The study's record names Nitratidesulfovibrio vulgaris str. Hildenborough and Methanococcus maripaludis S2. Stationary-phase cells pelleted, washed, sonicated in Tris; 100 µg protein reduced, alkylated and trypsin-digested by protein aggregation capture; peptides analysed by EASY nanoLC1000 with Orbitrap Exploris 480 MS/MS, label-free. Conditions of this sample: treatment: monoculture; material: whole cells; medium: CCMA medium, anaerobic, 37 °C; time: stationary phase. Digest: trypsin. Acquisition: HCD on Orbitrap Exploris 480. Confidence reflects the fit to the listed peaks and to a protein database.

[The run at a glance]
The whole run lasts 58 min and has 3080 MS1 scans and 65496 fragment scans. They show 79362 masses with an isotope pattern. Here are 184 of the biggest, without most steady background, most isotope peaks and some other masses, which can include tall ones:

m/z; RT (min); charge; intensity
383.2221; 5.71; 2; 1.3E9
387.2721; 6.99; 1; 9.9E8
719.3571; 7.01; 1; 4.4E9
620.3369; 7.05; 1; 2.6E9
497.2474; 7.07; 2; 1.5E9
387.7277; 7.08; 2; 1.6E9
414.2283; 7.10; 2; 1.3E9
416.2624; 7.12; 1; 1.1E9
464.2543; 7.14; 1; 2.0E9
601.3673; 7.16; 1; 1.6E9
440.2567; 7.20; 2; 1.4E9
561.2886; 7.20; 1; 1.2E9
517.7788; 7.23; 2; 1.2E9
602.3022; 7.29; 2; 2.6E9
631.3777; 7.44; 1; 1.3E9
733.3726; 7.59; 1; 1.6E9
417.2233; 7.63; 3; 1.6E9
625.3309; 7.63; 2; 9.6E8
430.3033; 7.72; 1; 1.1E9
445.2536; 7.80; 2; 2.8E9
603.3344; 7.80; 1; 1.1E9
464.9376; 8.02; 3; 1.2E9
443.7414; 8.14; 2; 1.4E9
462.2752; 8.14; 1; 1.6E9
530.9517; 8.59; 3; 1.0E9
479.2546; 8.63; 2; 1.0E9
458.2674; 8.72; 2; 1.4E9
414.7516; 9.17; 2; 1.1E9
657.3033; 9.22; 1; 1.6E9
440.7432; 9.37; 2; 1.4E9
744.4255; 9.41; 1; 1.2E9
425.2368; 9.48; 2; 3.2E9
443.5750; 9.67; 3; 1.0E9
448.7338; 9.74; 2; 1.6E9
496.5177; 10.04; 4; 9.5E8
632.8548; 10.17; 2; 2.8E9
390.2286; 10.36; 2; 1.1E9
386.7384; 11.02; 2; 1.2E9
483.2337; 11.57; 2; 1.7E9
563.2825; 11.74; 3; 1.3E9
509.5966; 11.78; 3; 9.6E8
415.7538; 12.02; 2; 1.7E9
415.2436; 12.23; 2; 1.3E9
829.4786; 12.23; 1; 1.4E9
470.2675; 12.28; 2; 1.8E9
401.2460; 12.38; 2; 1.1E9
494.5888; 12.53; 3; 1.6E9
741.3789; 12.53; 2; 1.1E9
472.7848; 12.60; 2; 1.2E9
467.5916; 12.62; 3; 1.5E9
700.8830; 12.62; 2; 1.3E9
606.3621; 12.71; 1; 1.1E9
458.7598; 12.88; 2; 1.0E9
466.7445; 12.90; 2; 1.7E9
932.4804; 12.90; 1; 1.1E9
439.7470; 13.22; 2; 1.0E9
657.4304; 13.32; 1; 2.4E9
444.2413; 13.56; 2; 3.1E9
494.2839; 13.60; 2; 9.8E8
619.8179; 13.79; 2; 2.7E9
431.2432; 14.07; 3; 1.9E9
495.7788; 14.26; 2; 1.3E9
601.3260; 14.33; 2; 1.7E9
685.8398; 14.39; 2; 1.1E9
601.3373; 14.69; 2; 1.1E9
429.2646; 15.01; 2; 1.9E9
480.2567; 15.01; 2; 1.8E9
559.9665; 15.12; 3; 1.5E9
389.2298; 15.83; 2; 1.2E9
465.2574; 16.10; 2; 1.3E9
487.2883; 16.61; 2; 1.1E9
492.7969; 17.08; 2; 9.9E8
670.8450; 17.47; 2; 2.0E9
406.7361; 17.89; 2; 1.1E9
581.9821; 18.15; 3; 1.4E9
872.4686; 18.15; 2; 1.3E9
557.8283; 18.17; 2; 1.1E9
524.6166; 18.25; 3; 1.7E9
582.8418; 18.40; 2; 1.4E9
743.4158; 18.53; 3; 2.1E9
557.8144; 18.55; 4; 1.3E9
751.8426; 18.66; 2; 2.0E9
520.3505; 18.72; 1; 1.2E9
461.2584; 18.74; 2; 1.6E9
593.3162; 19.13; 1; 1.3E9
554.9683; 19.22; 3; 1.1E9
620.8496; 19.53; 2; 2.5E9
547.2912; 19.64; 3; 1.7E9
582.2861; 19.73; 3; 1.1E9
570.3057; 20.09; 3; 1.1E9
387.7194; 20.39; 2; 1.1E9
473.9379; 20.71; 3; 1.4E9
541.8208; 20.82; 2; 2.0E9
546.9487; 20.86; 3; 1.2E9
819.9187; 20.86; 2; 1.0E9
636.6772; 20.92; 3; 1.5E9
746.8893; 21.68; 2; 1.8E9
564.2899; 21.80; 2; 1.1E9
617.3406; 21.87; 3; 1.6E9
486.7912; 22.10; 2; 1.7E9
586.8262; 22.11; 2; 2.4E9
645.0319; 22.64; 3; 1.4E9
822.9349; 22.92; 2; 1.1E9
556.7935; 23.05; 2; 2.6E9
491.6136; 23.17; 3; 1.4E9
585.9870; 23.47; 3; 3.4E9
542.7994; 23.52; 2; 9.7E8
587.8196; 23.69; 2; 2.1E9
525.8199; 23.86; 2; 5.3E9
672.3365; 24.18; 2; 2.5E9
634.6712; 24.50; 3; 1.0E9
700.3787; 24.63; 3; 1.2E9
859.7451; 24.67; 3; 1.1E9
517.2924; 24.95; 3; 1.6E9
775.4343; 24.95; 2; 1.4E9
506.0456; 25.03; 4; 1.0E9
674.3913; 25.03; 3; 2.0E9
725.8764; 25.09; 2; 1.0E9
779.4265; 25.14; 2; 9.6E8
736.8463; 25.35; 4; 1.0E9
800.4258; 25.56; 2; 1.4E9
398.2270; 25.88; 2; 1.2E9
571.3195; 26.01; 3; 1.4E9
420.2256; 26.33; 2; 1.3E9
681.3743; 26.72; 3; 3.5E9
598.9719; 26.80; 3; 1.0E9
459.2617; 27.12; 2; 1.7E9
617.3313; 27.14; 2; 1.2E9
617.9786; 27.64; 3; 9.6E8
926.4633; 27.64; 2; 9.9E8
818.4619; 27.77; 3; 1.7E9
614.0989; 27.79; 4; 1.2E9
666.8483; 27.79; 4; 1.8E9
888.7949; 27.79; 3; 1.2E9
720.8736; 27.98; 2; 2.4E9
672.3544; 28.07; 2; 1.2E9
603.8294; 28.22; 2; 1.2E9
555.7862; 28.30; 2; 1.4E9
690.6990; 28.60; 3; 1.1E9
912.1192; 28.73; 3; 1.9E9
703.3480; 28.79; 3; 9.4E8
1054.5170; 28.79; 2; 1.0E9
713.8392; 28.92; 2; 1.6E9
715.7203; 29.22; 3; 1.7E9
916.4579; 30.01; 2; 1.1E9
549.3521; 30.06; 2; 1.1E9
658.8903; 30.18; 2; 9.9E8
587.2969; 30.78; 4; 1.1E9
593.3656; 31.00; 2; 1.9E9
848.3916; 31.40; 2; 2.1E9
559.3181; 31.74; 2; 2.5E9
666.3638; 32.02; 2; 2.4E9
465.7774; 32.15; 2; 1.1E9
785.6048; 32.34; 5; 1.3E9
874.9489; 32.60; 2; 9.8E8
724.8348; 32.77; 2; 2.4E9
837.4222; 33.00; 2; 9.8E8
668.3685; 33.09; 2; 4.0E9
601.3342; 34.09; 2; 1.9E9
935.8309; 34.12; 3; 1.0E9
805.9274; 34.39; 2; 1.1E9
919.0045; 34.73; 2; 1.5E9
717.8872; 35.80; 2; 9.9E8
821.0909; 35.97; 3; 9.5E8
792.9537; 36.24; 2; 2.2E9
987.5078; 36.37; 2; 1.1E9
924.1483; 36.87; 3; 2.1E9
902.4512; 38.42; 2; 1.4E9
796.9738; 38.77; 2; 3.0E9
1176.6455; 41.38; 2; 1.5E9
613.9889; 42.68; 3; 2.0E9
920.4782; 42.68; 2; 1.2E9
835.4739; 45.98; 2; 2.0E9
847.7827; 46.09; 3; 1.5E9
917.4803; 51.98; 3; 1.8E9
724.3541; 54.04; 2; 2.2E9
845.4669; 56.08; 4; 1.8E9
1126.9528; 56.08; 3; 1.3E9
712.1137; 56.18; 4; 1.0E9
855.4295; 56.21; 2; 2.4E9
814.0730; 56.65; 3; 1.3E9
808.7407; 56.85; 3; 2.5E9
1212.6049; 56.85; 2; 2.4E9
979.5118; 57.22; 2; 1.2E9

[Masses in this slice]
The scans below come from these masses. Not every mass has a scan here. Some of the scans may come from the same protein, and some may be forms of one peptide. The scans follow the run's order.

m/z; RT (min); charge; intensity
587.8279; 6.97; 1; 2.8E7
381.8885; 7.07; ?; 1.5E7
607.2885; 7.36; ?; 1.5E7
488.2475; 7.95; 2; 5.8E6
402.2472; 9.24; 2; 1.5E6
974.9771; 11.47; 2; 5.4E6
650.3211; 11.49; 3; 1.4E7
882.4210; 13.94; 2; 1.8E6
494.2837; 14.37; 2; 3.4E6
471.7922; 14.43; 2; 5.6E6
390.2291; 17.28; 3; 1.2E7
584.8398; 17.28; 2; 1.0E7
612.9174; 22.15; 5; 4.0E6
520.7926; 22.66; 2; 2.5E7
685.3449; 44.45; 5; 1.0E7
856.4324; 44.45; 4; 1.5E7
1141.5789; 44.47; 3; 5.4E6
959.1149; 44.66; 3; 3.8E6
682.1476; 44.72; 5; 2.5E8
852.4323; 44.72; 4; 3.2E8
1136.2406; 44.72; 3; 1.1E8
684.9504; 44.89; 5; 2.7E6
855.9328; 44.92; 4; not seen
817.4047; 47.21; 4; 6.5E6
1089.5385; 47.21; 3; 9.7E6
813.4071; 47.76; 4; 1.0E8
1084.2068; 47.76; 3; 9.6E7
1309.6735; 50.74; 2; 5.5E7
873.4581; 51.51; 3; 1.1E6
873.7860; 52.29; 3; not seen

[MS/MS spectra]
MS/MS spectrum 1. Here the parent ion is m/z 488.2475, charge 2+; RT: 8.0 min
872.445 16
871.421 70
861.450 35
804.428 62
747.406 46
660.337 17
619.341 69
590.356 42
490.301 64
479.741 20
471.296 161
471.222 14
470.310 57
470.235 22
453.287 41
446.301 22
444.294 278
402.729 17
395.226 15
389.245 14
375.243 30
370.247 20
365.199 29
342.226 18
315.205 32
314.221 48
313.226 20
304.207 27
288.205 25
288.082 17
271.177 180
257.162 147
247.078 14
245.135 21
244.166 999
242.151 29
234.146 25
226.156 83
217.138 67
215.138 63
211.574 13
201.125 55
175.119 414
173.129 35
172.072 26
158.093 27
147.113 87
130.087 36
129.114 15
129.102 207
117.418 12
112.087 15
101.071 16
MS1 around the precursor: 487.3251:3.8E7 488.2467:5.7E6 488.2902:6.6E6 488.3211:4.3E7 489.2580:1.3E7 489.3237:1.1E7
Fragment ions: immonium Q 101.071, immonium R-NH3 112.087, immonium R 129.114, y1-NH3 158.093, b2 172.072, y1 175.119, y2-NH3 271.177, y2 288.205, y6-H2O(2+) 365.199, precursor-NH3(2+) 479.741, y4 490.301, y5 619.341, y6 747.406, y7 804.428, y8 861.450
Suggested sequence: NGGQETTIR (near certain)

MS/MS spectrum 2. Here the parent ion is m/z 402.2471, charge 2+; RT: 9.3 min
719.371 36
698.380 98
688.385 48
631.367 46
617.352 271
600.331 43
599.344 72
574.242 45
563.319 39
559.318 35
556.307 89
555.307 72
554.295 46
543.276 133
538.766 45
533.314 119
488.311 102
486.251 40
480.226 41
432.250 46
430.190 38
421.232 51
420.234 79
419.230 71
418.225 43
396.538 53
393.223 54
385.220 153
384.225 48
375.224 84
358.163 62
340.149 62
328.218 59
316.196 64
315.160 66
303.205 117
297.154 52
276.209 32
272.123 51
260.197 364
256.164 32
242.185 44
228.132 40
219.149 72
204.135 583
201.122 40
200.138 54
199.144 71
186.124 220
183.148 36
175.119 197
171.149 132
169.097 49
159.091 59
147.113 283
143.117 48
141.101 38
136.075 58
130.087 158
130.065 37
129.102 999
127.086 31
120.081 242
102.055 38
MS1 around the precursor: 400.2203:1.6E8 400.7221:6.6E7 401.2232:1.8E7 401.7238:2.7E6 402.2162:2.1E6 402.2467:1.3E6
Fragment ions: -
Suggested sequence: not identified

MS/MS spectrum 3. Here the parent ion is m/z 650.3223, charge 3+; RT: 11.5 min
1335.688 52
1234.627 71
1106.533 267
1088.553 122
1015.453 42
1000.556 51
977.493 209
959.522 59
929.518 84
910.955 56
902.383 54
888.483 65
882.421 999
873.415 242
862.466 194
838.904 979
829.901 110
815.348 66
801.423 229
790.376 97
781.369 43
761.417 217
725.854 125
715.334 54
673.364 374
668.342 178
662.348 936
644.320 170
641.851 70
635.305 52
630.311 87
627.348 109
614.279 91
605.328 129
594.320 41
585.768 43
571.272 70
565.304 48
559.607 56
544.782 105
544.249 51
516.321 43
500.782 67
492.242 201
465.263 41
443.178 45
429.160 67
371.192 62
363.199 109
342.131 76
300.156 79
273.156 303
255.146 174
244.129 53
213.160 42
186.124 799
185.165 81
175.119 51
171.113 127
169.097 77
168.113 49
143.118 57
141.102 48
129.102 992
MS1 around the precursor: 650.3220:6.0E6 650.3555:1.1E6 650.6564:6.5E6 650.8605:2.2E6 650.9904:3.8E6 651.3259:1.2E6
Fragment ions: internal-GL-CO 143.118, b2-H2O 168.113, b2-NH3 169.097, internal-GL 171.113, y1 175.119, b2 186.124, b3-H2O 255.146, b3 273.156, internal-GLE 300.156, internal-PED 342.131, y3 363.199, internal-SPED 429.160, internal-PEDT 443.178, y4 492.242, b10(2+) 544.249, y15(3+) 559.607, internal-PEDTK 571.272, b11-H2O(2+) 585.768, y5 605.328, b6 614.279, b12-H2O(2+) 635.305, y6 662.348, y12(2+) 668.342, b7 715.334, y13(2+) 725.854, y7 761.417, y14-H2O(2+) 781.369, y14(2+) 790.376, y15-H2O(2+) 829.901, y15(2+) 838.904, y8 862.466, y16-H2O(2+) 873.415, y16(2+) 882.421, y9 977.493, y10 1106.533, y11 1234.627, y12 1335.688
Suggested sequence: GKSPEDTKEDTVGLETSR (near certain)

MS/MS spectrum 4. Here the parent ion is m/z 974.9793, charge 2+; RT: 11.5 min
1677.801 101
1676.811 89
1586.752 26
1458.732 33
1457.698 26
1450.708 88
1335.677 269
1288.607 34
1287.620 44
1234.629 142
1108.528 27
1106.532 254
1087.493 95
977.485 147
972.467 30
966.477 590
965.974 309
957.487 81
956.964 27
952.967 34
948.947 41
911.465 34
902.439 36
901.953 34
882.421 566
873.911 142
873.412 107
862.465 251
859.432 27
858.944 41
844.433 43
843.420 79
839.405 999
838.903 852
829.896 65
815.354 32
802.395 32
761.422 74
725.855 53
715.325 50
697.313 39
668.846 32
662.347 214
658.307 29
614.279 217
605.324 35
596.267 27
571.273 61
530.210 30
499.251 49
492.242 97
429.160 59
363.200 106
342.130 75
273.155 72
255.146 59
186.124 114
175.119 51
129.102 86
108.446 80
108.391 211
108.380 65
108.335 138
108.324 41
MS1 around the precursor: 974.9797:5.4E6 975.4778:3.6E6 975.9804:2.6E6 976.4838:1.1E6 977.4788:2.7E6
The same neutral mass as scan 3, at another charge and at about the same time. The peaks in common include scan 3's y8, y9, y10, y11, y12, y13(2+), y15(2+) and y16(2+).
Fragment ions: y1 175.119, b2 186.124, b3-H2O 255.146, b3 273.155, internal-PED 342.130, y3 363.200, internal-SPED 429.160, y4 492.242, b5 499.251, internal-PEDTK 571.273, b6-H2O 596.267, y5 605.324, b6 614.279, y6 662.347, b7-H2O 697.313, b7 715.325, y13(2+) 725.855, y7 761.422, y15-H2O(2+) 829.896, y15(2+) 838.903, y15(2+) iso1 839.405, b8 843.420, y8 862.465, y16-H2O(2+) 873.412, y16-NH3(2+) 873.911, y16(2+) 882.421, precursor-H2O(2+) 965.974, precursor-NH3(2+) 966.477, b9 972.467, y9 977.485, b10 1087.493, y10 1106.532, y11 1234.629, b12 1287.620, y12 1335.677, y13 1450.708, b14 1457.698, b15 1586.752, y15 1676.811, y15 iso1 1677.801
Suggested sequence: GKSPEDTKEDTVGLETSR (near certain)

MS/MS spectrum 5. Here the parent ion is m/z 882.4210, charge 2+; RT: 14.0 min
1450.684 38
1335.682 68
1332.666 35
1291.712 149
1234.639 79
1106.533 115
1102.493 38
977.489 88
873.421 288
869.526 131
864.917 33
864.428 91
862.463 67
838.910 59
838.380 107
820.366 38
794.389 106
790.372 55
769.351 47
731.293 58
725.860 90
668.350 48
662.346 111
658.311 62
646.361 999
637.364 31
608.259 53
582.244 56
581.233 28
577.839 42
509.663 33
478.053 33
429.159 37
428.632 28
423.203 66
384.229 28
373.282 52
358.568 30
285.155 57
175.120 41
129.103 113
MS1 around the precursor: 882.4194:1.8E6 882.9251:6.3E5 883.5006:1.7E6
Relative to scan 4, this peptide measures about 185.12 Da lighter. Recurring here: that scan's y8, y9, y10, y11, y12, y13, y13(2+) and y15(2+). Shifted by that mass: that scan's b6 to 429.159 (b4 here), b8 to 658.311 (b6 here), b12 to 1102.493 (b10 here).
Fragment ions: y1 175.120, b4 429.159, b6 658.311, y6 662.346, y12(2+) 668.350, y13(2+) 725.860, b7-H2O 769.351, y14(2+) 790.372, y15(2+) 838.910, y8 862.463, precursor-H2O(2+) 873.421, y9 977.489, b10 1102.493, y10 1106.533, y11 1234.639, y12 1335.682, y13 1450.684
Suggested sequence: SPEDTKEDTVGLETSR (near certain)

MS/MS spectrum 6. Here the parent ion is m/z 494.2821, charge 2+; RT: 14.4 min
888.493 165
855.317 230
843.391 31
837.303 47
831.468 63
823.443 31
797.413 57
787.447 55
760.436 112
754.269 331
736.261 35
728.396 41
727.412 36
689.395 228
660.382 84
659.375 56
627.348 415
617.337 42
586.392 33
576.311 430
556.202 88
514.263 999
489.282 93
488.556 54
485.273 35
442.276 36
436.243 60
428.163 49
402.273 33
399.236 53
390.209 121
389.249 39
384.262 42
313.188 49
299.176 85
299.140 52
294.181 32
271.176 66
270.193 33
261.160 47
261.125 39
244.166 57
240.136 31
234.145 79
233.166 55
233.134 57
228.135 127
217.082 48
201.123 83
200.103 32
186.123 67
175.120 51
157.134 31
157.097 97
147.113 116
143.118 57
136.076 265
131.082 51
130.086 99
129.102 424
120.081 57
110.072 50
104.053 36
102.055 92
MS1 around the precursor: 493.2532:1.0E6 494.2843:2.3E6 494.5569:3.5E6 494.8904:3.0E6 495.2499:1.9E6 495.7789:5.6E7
Fragment ions: a2 129.102, b2 157.097, y1 175.120, internal-GAA 200.103, b3 228.135, a4 271.176, b4 299.176, internal-GAAI 313.188, y4 390.209, y10-NH3(2+) 436.243, precursor-H2O(2+) 485.273, y5 489.282, y6 576.311, y7 689.395, y8 760.436, y9 831.468, y10 888.493
Suggested sequence: VGAAISVGASR (near certain)

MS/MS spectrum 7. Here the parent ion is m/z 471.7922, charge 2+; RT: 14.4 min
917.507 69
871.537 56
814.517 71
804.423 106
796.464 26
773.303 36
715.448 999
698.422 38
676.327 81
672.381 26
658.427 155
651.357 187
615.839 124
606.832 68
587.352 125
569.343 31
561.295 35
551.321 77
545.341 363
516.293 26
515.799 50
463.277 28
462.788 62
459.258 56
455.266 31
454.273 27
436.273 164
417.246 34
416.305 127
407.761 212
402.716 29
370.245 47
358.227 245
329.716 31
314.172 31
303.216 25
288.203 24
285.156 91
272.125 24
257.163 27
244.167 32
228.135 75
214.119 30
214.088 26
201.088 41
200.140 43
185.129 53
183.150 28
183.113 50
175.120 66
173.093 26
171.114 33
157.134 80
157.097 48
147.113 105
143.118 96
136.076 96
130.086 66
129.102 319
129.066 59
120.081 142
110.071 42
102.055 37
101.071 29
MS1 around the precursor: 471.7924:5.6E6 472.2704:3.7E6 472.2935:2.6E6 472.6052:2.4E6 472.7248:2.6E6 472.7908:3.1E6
Fragment ions: immonium E 102.055, y1-H2O 129.102, y1-NH3 130.086, a1 143.118, y1 147.113, a2 257.163, b2 285.156, y5(2+) 329.716, a3 370.245, precursor-H2O(2+) 462.788, precursor-NH3(2+) 463.277, y4 545.341, y5 658.427, b6 796.464
Suggested sequence: K[+42.0106]NLERLK (toss-up)
Probable second peptide in the scan: LAEALLKDEKER [z=3] - y1 175.120, b2 185.129, b3 314.172, y4 561.295, y5 676.327, y6 804.423, y7 917.507

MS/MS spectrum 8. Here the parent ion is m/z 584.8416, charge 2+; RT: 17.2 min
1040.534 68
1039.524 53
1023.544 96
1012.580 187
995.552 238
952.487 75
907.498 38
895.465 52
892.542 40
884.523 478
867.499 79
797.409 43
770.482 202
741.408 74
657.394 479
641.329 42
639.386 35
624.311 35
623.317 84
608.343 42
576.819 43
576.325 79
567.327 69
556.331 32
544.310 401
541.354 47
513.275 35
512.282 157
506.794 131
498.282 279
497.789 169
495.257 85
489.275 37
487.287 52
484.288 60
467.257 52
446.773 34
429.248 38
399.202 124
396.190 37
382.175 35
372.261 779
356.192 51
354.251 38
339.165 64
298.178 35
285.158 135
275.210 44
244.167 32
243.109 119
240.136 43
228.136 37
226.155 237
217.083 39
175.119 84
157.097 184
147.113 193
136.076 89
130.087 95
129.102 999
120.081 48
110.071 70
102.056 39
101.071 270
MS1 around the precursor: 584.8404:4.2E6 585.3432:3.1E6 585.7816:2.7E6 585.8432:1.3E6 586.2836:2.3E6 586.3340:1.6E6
Fragment ions: immonium Q 101.071, a2 129.102, y1-NH3 130.087, y1 147.113, b2 157.097, internal-PK 226.155, internal-VQ 228.136, internal-QN 243.109, y2 275.210, b3 285.158, y3-H2O 354.251, internal-QNL 356.192, y3 372.261, b4-NH3 382.175, b4 399.202, a5 484.288, y4 487.287, b5-NH3 495.257, y9-H2O(2+) 497.789, y9-NH3(2+) 498.282, y9(2+) 506.794, b5 512.282, y5 544.310, y10(2+) 556.331, precursor-NH3(2+) 576.325, b6-NH3 608.343, y6-H2O 639.386, y6 657.394, y7 770.482, b8 797.409, y8-NH3 867.499, y8 884.523, y9-NH3 995.552, y9 1012.580
Suggested sequence: GVQNLLGDPKK (near certain)

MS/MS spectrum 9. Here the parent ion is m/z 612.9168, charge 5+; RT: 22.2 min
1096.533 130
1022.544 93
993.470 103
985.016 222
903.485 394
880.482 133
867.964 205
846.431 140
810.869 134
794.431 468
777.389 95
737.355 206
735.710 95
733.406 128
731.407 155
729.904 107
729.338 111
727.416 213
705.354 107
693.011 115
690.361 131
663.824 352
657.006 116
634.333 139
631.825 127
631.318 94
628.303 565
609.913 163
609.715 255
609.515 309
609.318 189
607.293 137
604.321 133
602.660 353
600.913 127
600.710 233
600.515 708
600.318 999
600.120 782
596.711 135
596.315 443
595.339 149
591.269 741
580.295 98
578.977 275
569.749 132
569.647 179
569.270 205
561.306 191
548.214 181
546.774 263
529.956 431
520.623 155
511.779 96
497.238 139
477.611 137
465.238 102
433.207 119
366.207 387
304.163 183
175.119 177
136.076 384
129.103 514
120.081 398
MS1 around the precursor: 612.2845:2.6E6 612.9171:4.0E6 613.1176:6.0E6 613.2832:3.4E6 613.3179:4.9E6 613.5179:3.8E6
Fragment ions: -
Suggested sequence: unknown

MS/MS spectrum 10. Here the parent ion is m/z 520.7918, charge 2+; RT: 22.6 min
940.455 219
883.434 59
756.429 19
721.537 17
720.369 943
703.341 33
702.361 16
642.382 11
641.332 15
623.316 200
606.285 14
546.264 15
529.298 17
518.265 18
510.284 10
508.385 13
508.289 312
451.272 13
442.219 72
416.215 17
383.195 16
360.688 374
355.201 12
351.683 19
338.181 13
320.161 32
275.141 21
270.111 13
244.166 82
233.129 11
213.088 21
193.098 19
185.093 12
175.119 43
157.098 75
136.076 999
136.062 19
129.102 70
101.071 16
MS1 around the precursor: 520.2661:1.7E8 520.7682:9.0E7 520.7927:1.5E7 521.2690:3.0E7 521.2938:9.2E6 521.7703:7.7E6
Compared with scan 8, the neutral mass is about 128.10 Da lighter. Shared peaks include scan 8's b2. Shifted by that mass: that scan's y3 to 244.166 (y2 here), y5 to 416.215 (y4 here), y6 to 529.298 (y5 here), y7 to 642.382 (y6 here), y8 to 756.429 (y7 here).
Fragment ions: immonium Q 101.071, a2 129.102, b2 157.098, y2 244.166, y4 416.215, y5 529.298, y6 642.382, y7 756.429
Suggested sequence: GVQNLLGDPK (very likely)
Probable second peptide in the scan: VGYPDGLYR [z=2] - y1 175.119, b3 320.161, y2 338.181, y4 508.289, y5 623.316, y6 720.369, y7 883.434, y8 940.455

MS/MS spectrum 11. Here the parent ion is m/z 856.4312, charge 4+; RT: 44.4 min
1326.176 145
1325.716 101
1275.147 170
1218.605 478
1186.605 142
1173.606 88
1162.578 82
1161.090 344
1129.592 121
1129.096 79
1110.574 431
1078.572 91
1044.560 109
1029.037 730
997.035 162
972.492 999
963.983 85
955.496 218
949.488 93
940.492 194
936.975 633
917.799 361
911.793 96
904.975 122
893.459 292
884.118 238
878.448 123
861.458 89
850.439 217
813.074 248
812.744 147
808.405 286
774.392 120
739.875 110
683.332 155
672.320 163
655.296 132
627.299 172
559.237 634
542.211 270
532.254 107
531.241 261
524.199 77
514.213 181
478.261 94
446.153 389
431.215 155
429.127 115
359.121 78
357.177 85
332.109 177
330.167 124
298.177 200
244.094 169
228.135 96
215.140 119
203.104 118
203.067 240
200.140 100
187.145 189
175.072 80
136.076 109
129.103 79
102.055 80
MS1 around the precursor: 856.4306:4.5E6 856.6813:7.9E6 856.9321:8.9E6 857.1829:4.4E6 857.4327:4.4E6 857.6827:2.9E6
Fragment ions: immonium E 102.055, immonium Y 136.076, a2 175.072, internal-LT-CO 187.145, internal-NL-CO 200.140, b2 203.067, internal-TT 203.104, internal-LT 215.140, internal-NL 228.135, internal-EN 244.094, internal-TLD 330.167, b3 332.109, internal-ENL 357.177, internal-DEN 359.121, b4-NH3 429.127, internal-TTLD 431.215, b4 446.153, y3 478.261, a5 531.241, b5-NH3 542.211, b5 559.237, b6-NH3 655.296, b6 672.320, y11(2+) 683.332, y12(2+) 739.875, y20(3+) 774.392, y13(2+) 808.405, y21(3+) 812.744, y21(3+) iso1 813.074, y22(3+) 850.439, y15-CH4SO(2+) 861.458, y23(3+) 884.118, y15(2+) 893.459, y16-CH4SO(2+) 904.975, y24(3+) 917.799, y16(2+) 936.975, y17-CH4SO(2+) 940.492, y25(3+) 955.496, b18-H2O(2+) 963.983, y17(2+) 972.492, y18-CH4SO(2+) 997.035, y18(2+) 1029.037, y19-CH4SO(2+) 1078.572, y19(2+) 1110.574, y20-CH4SO(2+) 1129.096, y20-CH4SO(2+) iso1 1129.592, y20(2+) 1161.090, y21-CH4SO(2+) 1186.605, y21(2+) 1218.605, y22(2+) 1275.147
Suggested sequence: SDENLLTTLDTYLASGIHIGTQQKTEDM[+15.9949]RR (near certain)

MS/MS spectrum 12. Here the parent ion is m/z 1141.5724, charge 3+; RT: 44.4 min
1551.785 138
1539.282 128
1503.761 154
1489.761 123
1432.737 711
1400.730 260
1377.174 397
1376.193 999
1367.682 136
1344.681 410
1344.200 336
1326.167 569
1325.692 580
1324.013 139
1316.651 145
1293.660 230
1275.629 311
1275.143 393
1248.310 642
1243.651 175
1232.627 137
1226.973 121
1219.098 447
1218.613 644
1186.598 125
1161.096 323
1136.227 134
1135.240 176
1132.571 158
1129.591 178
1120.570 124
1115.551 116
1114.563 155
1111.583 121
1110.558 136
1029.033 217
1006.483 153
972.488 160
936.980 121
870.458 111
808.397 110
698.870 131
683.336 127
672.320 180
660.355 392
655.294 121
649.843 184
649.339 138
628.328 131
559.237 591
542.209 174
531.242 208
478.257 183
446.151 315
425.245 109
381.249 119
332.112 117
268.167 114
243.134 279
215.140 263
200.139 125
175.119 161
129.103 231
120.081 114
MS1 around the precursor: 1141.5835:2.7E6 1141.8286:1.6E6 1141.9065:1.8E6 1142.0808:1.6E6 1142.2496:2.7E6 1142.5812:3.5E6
The same neutral mass as scan 11, at another charge and at about the same time. The peaks in common include that scan's y13(2+), y16(2+), y17(2+), y18(2+), y19(2+), y20(2+), y21(2+) and y22(2+).
Fragment ions: y1 175.119, internal-LT 215.140, b3 332.112, b4 446.151, y3 478.257, a5 531.242, b5-NH3 542.209, b5 559.237, b6-NH3 655.294, b6 672.320, y11(2+) 683.336, y13(2+) 808.397, y16(2+) 936.980, y17(2+) 972.488, y18(2+) 1029.033, y19(2+) 1110.558, y20(2+) 1161.096, y21-CH4SO(2+) 1186.598, y21(2+) 1218.613, y22(2+) 1275.143, y23-H2O(2+) 1316.651, y23(2+) 1325.692, y24-CH4SO(2+) 1344.200, y24-NH3(2+) 1367.682, y24(2+) 1376.193, y25-CH4SO(2+) 1400.730, y25(2+) 1432.737
Suggested sequence: SDENLLTTLDTYLASGIHIGTQQKTEDM[+15.9949]RR (near certain)

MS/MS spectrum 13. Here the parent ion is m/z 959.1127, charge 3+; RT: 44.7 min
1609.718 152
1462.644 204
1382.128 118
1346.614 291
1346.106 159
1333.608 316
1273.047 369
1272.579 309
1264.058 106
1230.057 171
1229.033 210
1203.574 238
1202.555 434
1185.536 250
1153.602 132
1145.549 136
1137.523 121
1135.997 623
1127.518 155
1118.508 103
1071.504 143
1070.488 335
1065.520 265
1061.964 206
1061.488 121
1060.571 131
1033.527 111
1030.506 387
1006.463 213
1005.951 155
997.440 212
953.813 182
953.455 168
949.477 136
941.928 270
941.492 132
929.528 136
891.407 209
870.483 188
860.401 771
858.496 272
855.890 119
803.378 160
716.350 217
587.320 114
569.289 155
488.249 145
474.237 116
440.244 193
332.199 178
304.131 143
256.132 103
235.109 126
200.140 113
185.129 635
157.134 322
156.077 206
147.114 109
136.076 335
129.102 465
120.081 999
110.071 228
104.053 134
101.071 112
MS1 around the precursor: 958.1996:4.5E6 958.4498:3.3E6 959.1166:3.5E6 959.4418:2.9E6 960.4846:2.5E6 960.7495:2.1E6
Fragment ions: -
Suggested sequence: unidentified

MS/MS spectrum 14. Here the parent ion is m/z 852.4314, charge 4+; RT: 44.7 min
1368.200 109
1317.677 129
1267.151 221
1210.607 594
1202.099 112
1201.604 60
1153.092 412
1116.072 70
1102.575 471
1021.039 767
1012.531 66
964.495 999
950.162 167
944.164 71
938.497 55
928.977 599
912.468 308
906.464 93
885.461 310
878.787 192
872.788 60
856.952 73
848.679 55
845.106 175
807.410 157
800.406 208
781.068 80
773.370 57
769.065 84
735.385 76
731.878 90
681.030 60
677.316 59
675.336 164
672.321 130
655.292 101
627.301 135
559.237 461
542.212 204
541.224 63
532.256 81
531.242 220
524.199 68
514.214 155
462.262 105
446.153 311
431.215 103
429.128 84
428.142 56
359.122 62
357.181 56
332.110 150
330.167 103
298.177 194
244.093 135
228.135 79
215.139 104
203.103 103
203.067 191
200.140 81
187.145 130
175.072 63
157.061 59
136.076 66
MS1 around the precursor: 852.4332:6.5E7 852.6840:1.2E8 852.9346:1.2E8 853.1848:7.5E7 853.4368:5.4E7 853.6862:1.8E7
Relative to scan 12, this peptide measures about 16.00 Da lighter. The peaks in common include scan 12's b3, b4, b5 and b6. Moved by the same mass, divided by the ion's charge: that scan's y3 to 462.262, y11(2+) to 675.336, y13(2+) to 800.406, y16(2+) to 928.977, y17(2+) to 964.495.
Fragment ions: immonium Y 136.076, a2 175.072, internal-LT-CO 187.145, internal-NL-CO 200.140, b2 203.067, internal-TT 203.103, internal-LT 215.139, internal-NL 228.135, internal-EN 244.093, internal-TLD 330.167, b3 332.110, internal-DEN 359.122, b4-H2O 428.142, b4-NH3 429.128, internal-TTLD 431.215, b4 446.153, y3 462.262, a5 531.242, b5-H2O 541.224, b5-NH3 542.212, b5 559.237, b6-NH3 655.292, b6 672.321, y11(2+) 675.336, y18(3+) 681.030, y12(2+) 731.878, y19(3+) 735.385, y20(3+) 769.065, b7 773.370, y13(2+) 800.406, y21(3+) 807.410, y22(3+) 845.106, y14(2+) 856.952, y23(3+) 878.787, y15(2+) 885.461, y24(3+) 912.468, y16(2+) 928.977, y25(3+) 950.162, y17(2+) 964.495, y18-NH3(2+) 1012.531, y18(2+) 1021.039, y19(2+) 1102.575, y20(2+) 1153.092, y21-H2O(2+) 1201.604, y21-NH3(2+) 1202.099, y21(2+) 1210.607, y22(2+) 1267.151, y23(2+) 1317.677, y24(2+) 1368.200
Suggested sequence: SDENLLTTLDTYLASGIHIGTQQKTEDMRR (near certain)

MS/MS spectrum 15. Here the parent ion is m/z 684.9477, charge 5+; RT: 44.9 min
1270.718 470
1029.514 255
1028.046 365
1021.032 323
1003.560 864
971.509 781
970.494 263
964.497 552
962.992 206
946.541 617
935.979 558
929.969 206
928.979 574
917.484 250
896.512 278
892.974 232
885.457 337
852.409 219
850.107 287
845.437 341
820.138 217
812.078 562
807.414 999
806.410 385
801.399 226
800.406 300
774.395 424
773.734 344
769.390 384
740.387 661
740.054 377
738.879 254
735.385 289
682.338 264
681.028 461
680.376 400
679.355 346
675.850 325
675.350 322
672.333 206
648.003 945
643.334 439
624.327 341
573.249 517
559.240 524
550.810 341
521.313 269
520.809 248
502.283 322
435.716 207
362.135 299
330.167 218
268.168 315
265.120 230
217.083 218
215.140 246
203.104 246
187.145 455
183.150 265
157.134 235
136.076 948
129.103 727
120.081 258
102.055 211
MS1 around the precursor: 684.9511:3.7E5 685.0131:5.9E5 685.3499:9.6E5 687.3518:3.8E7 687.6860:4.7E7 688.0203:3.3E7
Fragment ions: immonium E 102.055, immonium Y 136.076, internal-TLD 330.167, b5 559.240, y16(3+) 624.327, y17(3+) 648.003, b6 672.333, y11(2+) 682.338, y12(2+) 738.879, y19(3+) 740.054, y19(3+) iso1 740.387, y20(3+) 773.734, y13(2+) 807.414, y21(3+) 812.078, y16(2+) 935.979, y17-NH3(2+) 962.992, y17(2+) 971.509, y18(2+) 1028.046, b19(2+) 1029.514
Suggested sequence: SDENLLTTLDTYLASGIHIGTQQK[+14.0157]TEDMRR (long shot) or SD[+14.0157]ENLLTTLDTYLASGIHIGTQQKTEDMRR (long shot) or SDENLLTTLDTYLASGIHIGTQQKTE[+14.0157]DMRR (long shot)
Positional isomers that this scan does not fully resolve.

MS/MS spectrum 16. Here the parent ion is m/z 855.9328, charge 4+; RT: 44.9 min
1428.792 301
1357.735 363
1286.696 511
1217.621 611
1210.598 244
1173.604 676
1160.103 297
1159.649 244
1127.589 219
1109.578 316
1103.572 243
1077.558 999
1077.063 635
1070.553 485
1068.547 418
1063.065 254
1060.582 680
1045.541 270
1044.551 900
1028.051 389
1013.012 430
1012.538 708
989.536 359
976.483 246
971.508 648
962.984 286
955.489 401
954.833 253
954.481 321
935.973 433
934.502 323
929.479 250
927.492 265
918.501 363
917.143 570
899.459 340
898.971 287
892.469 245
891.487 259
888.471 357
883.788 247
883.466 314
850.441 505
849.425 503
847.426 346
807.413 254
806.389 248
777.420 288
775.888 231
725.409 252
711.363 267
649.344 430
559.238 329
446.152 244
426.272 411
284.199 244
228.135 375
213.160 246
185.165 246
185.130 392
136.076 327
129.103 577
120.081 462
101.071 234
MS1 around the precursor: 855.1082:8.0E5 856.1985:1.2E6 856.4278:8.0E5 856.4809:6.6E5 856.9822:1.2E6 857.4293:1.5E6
Fragment ions: immonium Q 101.071, immonium Y 136.076, b4 446.152, b5 559.238, y13(2+) 807.413, y23(3+) 883.466, y15(2+) 892.469, y24(3+) 917.143, y16(2+) 935.973, y25(3+) 954.833, y17-NH3(2+) 962.984, y17(2+) 971.508, y18(2+) 1028.051, y8 1077.558, y19(2+) 1109.578, y20(2+) 1160.103, y21(2+) 1217.621
Suggested sequence: SDENLLTTLDTYLASGIHIGTQQK[+14.0157]TEDMRR (long shot) or SDENLLTTLDTYLASGIHIGTQQKTE[+14.0157]DMRR (long shot) or SDENLLTTLDTYLASGIHIGTQQKTED[+14.0157]MRR (long shot) or SDENLLTTLDTYLASGIHIGTQQKTEDMR[+14.0157]R (long shot)
Positional isomers that this scan does not fully resolve.

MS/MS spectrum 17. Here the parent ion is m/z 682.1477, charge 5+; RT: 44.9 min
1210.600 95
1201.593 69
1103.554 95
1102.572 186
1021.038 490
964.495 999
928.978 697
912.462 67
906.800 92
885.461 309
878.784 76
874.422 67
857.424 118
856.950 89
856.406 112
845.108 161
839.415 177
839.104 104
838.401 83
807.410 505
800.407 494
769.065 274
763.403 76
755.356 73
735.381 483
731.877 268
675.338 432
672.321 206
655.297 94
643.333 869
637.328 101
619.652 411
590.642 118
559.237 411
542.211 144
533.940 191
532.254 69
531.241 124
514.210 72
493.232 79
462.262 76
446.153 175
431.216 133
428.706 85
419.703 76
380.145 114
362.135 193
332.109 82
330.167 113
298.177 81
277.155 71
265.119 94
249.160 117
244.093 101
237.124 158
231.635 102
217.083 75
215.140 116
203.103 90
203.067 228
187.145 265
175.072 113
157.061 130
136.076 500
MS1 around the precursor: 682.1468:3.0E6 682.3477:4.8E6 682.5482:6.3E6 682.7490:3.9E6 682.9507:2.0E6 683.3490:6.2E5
The same neutral mass as scan 14, in a different charge state and at about the same time. The peaks in common include scan 14's y19(2+), y19(3+), y20(3+), y21(2+), y21(3+), y22(3+), y23(3+) and y24(3+).
Fragment ions: immonium Y 136.076, a2 175.072, internal-LT-CO 187.145, b2 203.067, internal-TT 203.103, internal-LT 215.140, internal-DT 217.083, y3(2+) 231.635, internal-TY-CO 237.124, internal-EN 244.093, internal-YL-CO 249.160, internal-TY 265.119, internal-YL 277.155, internal-TLD 330.167, b3 332.109, internal-DTY-H2O 362.135, internal-DTY 380.145, internal-TTLD 431.216, b4 446.153, y3 462.262, internal-LDTY 493.232, a5 531.241, y13(3+) 533.940, b5-NH3 542.211, b5 559.237, y15(3+) 590.642, y16(3+) 619.652, y17(3+) 643.333, b6-NH3 655.297, b6 672.321, y11(2+) 675.338, y12(2+) 731.877, y19(3+) 735.381, b7-H2O 755.356, y20(3+) 769.065, y13(2+) 800.407, y21(3+) 807.410, y22(3+) 845.108, b8-H2O 856.406, y14(2+) 856.950, b8 874.422, y23(3+) 878.784, y15(2+) 885.461, y24(3+) 912.462, y16(2+) 928.978, y17(2+) 964.495, y18(2+) 1021.038, y19(2+) 1102.572, y21-H2O(2+) 1201.593, y21(2+) 1210.600
Suggested sequence: SDENLLTTLDTYLASGIHIGTQQKTEDMRR (near certain)

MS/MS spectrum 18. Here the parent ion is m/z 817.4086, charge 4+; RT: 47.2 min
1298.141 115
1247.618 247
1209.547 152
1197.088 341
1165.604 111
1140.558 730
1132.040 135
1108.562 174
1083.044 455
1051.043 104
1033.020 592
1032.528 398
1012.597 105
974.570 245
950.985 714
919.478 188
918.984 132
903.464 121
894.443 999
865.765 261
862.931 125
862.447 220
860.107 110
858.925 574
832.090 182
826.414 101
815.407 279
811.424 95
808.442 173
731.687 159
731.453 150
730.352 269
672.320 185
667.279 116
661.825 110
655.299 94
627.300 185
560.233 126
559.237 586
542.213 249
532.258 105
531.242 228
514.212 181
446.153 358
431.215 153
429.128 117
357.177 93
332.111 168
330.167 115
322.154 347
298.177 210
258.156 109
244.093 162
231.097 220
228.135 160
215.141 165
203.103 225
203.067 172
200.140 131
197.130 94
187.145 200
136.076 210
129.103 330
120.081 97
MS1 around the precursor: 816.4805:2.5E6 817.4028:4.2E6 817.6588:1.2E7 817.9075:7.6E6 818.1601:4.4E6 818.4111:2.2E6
Relative to scan 12, this peptide measures about 156.09 Da lighter. Recurring here: scan 12's b3, b4, b5 and b6. Moved by the same mass, divided by the ion's charge: scan 12's y13(2+) to 730.352 (y12(2+) here), y16(2+) to 858.925 (y15(2+) here), y17(2+) to 894.443 (y16(2+) here), y18(2+) to 950.985 (y17(2+) here), y19(2+) to 1032.528 (y18(2+) here).
Fragment ions: immonium Y 136.076, internal-LT-CO 187.145, internal-LT-H2O 197.130, internal-NL-CO 200.140, b2 203.067, internal-TT 203.103, internal-LT 215.141, internal-NL 228.135, internal-TE 231.097, internal-EN 244.093, y2-CH4SO 258.156, y2 322.154, internal-TLD 330.167, b3 332.111, internal-ENL 357.177, b4-NH3 429.128, internal-TTLD 431.215, b4 446.153, a5 531.242, b5-NH3 542.213, b5 559.237, b6-NH3 655.299, y11(2+) 661.825, y5 667.279, b6 672.320, y12(2+) 730.352, y14(2+) 815.407, y22(3+) 832.090, y15(2+) 858.925, y16-CH4SO(2+) 862.447, y23(3+) 865.765, y16(2+) 894.443, y24(3+) 903.464, y17-CH4SO(2+) 918.984, y17-CH4SO(2+) iso1 919.478, y17(2+) 950.985, y18(2+) 1032.528, y19-CH4SO(2+) 1051.043, y19(2+) 1083.044, b21(2+) 1108.562, y20-NH3(2+) 1132.040, y20(2+) 1140.558, y21(2+) 1197.088, y10 1209.547, y22(2+) 1247.618, y23(2+) 1298.141
Suggested sequence: SDENLLTTLDTYLASGIHIGTQQKTEDM[+15.9949]R (near certain)

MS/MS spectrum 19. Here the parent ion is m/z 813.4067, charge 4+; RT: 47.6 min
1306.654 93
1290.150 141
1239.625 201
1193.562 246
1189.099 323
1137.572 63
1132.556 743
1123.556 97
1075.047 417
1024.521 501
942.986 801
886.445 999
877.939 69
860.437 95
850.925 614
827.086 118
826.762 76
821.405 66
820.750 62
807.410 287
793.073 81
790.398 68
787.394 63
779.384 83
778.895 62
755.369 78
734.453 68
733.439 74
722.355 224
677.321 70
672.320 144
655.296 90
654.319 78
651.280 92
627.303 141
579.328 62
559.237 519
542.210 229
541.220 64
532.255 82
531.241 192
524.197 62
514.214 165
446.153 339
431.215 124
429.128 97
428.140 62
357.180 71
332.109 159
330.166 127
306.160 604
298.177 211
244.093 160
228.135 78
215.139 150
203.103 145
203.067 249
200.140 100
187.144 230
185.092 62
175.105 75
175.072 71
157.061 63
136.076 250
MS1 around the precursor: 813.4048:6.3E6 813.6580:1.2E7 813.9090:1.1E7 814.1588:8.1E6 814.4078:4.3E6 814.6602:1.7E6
Compared with scan 18, the neutral mass is about 16.01 Da lighter. Shared peaks include scan 18's b2, b3, b4, b5 and b6. Shifted by that mass, divided by the ion's charge: scan 18's y5 to 651.280, y10 to 1193.562, y12(2+) to 722.355, y14(2+) to 807.410, y15(2+) to 850.925.
Fragment ions: immonium Y 136.076, a2 175.072, internal-TT-H2O 185.092, internal-LT-CO 187.144, internal-NL-CO 200.140, b2 203.067, internal-TT 203.103, internal-LT 215.139, internal-NL 228.135, internal-EN 244.093, y2 306.160, internal-TLD 330.166, b3 332.109, internal-ENL 357.180, b4-H2O 428.140, b4-NH3 429.128, internal-TTLD 431.215, b4 446.153, a5 531.241, b5-NH3 542.210, b5 559.237, y5 651.280, b6-H2O 654.319, b6-NH3 655.296, b6 672.320, y12(2+) 722.355, y20(3+) 755.369, y13(2+) 778.895, y6 779.384, y21(3+) 793.073, y14(2+) 807.410, y15(2+) 850.925, y23(3+) 860.437, y16-NH3(2+) 877.939, y16(2+) 886.445, y17(2+) 942.986, y18(2+) 1024.521, y19(2+) 1075.047, y20-H2O(2+) 1123.556, y20(2+) 1132.556, y21(2+) 1189.099, y10 1193.562, y22(2+) 1239.625, y23(2+) 1290.150, y11 1306.654
Suggested sequence: SDENLLTTLDTYLASGIHIGTQQKTEDMR (near certain)

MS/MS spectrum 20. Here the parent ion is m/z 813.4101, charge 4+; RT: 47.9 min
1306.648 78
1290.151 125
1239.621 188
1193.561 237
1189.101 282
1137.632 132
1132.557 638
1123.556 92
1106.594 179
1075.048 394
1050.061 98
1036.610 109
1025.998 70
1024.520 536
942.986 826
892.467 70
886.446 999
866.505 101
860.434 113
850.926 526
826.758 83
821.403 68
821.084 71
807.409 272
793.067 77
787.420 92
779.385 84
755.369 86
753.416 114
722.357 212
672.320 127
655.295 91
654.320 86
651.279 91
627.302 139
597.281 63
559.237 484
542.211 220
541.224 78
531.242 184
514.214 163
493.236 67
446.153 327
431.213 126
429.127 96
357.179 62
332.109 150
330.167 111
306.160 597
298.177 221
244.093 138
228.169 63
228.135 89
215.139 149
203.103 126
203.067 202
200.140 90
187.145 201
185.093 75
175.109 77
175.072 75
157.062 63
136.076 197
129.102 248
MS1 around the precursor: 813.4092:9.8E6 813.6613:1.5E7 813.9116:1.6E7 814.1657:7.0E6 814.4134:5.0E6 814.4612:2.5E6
Same precursor as scan 19 and at about the same time. Recurring here: scan 19's y19(2+), y20(2+), y20(3+), y21(2+), y21(3+), y22(2+), y23(2+) and y23(3+).
Fragment ions: immonium Y 136.076, a2 175.072, internal-TT-CO 175.109, internal-TT-H2O 185.093, internal-LT-CO 187.145, internal-NL-CO 200.140, b2 203.067, internal-TT 203.103, internal-LT 215.139, internal-NL 228.135, internal-EN 244.093, y2 306.160, internal-TLD 330.167, b3 332.109, internal-ENL 357.179, b4-NH3 429.127, internal-TTLD 431.213, b4 446.153, a5 531.242, b5-H2O 541.224, b5-NH3 542.211, b5 559.237, y10(2+) 597.281, y5 651.279, b6-NH3 655.295, b6 672.320, y12(2+) 722.357, y20(3+) 755.369, y21(3+) 793.067, y14(2+) 807.409, y22(3+) 826.758, y15(2+) 850.926, y23(3+) 860.434, y16(2+) 886.446, y17(2+) 942.986, y18(2+) 1024.520, y19(2+) 1075.048, y20-H2O(2+) 1123.556, y20(2+) 1132.557, y21(2+) 1189.101, y10 1193.561, y22(2+) 1239.621, y23(2+) 1290.151, y11 1306.648
Suggested sequence: SDENLLTTLDTYLASGIHIGTQQKTEDMR (near certain)

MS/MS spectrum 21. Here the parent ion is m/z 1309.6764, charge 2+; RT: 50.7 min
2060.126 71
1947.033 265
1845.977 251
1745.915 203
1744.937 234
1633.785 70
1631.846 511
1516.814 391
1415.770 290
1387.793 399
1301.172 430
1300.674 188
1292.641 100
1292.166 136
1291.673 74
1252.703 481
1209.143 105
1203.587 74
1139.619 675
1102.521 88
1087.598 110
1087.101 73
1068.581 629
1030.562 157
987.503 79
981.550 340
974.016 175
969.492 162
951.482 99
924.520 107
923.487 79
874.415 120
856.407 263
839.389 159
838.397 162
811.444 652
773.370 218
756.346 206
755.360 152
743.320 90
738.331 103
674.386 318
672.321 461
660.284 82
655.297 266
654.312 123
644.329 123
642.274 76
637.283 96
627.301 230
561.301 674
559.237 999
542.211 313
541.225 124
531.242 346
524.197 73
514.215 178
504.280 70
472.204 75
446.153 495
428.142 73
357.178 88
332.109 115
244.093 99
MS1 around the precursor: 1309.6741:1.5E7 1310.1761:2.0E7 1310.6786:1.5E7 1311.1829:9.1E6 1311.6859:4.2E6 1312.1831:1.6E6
Compared with scan 19, the neutral mass is about 632.26 Da lighter. Shared peaks include that scan's b3, b4, b5 and b6. Moved by the same mass, divided by the ion's charge: that scan's y10 to 561.301 (y5 here), y11 to 674.386 (y6 here), y22(2+) to 923.487 (y17(2+) here), y23(2+) to 974.016 (y18(2+) here).
Fragment ions: internal-EN 244.093, b3 332.109, internal-ENL 357.178, b4-H2O 428.142, b4 446.153, internal-DENL 472.204, y4 504.280, a5 531.242, b5-H2O 541.225, b5-NH3 542.211, b5 559.237, y5 561.301, a6 644.329, b6-H2O 654.312, b6-NH3 655.297, b6 672.321, y6 674.386, b7-H2O 755.360, b7-NH3 756.346, b7 773.370, y7 811.444, b8-H2O 856.407, b8 874.415, y17(2+) 923.487, y8 924.520, b9-H2O 969.492, y18(2+) 974.016, y9 981.550, b9 987.503, y19(2+) 1030.562, y10 1068.581, y20(2+) 1087.101, y20(2+) iso1 1087.598, b10 1102.521, y11 1139.619, b11 1203.587, y12 1252.703, precursor-H2O(2+) 1300.674, precursor-NH3(2+) 1301.172, y13 1415.770, y14 1516.814, y15 1631.846, y16 1744.937, y17 1845.977, y18 1947.033, y19 2060.126
Suggested sequence: SDENLLTTLDTYLASGIHIGTQQK (near certain)

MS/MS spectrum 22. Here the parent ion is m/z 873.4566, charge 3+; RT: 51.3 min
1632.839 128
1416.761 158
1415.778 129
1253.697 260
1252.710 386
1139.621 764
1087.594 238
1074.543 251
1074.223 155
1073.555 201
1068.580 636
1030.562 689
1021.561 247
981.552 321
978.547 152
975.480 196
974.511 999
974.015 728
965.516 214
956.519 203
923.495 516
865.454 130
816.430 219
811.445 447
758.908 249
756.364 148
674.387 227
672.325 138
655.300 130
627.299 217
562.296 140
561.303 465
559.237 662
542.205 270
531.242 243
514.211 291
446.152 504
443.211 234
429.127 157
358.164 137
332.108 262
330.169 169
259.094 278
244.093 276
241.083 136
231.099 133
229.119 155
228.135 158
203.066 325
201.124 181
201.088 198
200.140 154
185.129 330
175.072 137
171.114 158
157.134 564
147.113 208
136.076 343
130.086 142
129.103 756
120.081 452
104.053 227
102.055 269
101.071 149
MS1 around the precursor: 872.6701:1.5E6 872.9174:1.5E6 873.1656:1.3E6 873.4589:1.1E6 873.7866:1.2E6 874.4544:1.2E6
The same neutral mass as scan 21, in a different charge state. Recurring here: that scan's y9, y10, y11, y12, y13, y17(2+), y18(2+) and y19(2+).
Fragment ions: immonium Q 101.071, immonium E 102.055, y1-H2O 129.103, y1-NH3 130.086, immonium Y 136.076, y1 147.113, internal-LA-CO 157.134, internal-GI 171.114, a2 175.072, internal-LA 185.129, internal-NL-CO 200.140, internal-LD-CO 201.124, b2 203.066, internal-NL 228.135, internal-LD 229.119, internal-EN 244.093, internal-TLD 330.169, b3 332.108, b4-NH3 429.127, b4 446.152, a5 531.242, b5-NH3 542.205, b5 559.237, y5 561.303, b6-NH3 655.300, b6 672.325, y6 674.387, y14(2+) 758.908, y7 811.445, y15(2+) 816.430, y17(2+) 923.495, y18-NH3(2+) 965.516, y18(2+) 974.015, y18(2+) iso1 974.511, y9 981.552, y19-H2O(2+) 1021.561, y19(2+) 1030.562, y10 1068.580, y11 1139.621, y12 1252.710, y13 1415.778
Suggested sequence: SDENLLTTLDTYLASGIHIGTQQK (near certain)

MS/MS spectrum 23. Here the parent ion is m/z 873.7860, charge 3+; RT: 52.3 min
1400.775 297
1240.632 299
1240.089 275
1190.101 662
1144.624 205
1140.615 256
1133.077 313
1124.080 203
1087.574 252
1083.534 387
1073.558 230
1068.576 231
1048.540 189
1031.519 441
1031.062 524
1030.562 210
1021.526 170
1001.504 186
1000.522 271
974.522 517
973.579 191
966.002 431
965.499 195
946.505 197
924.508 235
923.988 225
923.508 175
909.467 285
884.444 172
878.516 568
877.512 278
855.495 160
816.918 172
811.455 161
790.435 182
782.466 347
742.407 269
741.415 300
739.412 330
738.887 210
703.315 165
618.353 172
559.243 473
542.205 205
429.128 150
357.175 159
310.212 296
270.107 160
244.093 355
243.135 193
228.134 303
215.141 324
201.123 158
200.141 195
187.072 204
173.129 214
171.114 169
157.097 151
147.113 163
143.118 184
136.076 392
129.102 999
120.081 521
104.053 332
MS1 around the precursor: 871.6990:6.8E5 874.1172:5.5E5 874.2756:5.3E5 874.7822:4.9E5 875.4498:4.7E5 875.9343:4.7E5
Fragment ions: -
Suggested sequence: no peptide assigned

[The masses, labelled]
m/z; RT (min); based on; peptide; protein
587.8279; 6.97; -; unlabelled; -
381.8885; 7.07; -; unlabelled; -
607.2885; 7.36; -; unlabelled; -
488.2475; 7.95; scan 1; NGGQETTIR; Related to iron-sulfur flavoprotein of Methanosarcina thermophila (Q6LYS7)
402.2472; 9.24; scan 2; unlabelled; -
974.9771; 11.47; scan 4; GKSPEDTKEDTVGLETSR; Related to iron-sulfur flavoprotein of Methanosarcina thermophila (Q6LYS7)
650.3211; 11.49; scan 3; GKSPEDTKEDTVGLETSR; Related to iron-sulfur flavoprotein of Methanosarcina thermophila (Q6LYS7)
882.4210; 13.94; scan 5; SPEDTKEDTVGLETSR; Related to iron-sulfur flavoprotein of Methanosarcina thermophila (Q6LYS7)
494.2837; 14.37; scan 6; VGAAISVGASR; Related to iron-sulfur flavoprotein of Methanosarcina thermophila (Q6LYS7)
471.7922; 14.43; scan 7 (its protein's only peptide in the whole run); K[+42.0106]NLERLK (uncertain); Uncharacterized protein (A0A7J9NST3), if the peptide is right (rests on one peptide)
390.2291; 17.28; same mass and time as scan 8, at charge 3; GVQNLLGDPKK; MatE family member (Drug/sodium antiporters) (Q6M0V2)
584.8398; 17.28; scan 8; GVQNLLGDPKK; MatE family member (Drug/sodium antiporters) (Q6M0V2)
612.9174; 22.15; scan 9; unlabelled; -
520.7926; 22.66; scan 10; GVQNLLGDPK; MatE family member (Drug/sodium antiporters) (Q6M0V2)
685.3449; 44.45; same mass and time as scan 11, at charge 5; SDENLLTTLDTYLASGIHIGTQQKTEDM[+15.9949]RR; rps2
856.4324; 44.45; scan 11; SDENLLTTLDTYLASGIHIGTQQKTEDM[+15.9949]RR; rps2
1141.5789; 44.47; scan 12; SDENLLTTLDTYLASGIHIGTQQKTEDM[+15.9949]RR; rps2
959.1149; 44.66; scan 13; unlabelled; -
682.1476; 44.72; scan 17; SDENLLTTLDTYLASGIHIGTQQKTEDMRR; rps2
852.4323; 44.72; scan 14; SDENLLTTLDTYLASGIHIGTQQKTEDMRR; rps2
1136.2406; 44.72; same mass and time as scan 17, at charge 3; SDENLLTTLDTYLASGIHIGTQQKTEDMRR; rps2
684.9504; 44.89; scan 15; SDENLLTTLDTYLASGIHIGTQQK[+14.0157]TEDMRR (only a guess); rps2, if the peptide is right
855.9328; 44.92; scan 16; SDENLLTTLDTYLASGIHIGTQQK[+14.0157]TEDMRR (only a guess); rps2, if the peptide is right
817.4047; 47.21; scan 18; SDENLLTTLDTYLASGIHIGTQQKTEDM[+15.9949]R; rps2
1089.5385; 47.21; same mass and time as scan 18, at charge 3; SDENLLTTLDTYLASGIHIGTQQKTEDM[+15.9949]R; rps2
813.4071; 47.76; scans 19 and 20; SDENLLTTLDTYLASGIHIGTQQKTEDMR; rps2
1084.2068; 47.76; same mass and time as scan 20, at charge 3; SDENLLTTLDTYLASGIHIGTQQKTEDMR; rps2
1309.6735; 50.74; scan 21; SDENLLTTLDTYLASGIHIGTQQK; rps2
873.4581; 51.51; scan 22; SDENLLTTLDTYLASGIHIGTQQK; rps2
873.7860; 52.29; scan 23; unlabelled; -

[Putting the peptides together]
- Scans 1, 3, 4, 5 and 6: 4 peptides of Related to iron-sulfur flavoprotein of Methanosarcina thermophila (MMP0911, Q6LYS7). These scans cover residues 113-132 and 161-178 of its 193 residues.
- Scans 8 and 10: 2 peptides of MatE family member (Drug/sodium antiporters) (MMP0166, Q6M0V2). These scans cover residues 6-16 of its 460 residues.
- Scans 11, 12, 14, 17, 18, 19, 20, 21 and 22: 3 peptides of Small ribosomal subunit protein uS2 (rps2, Q6LZG2). These scans cover residues 2-31 of its 220 residues. Scans 15 and 16 may belong here too.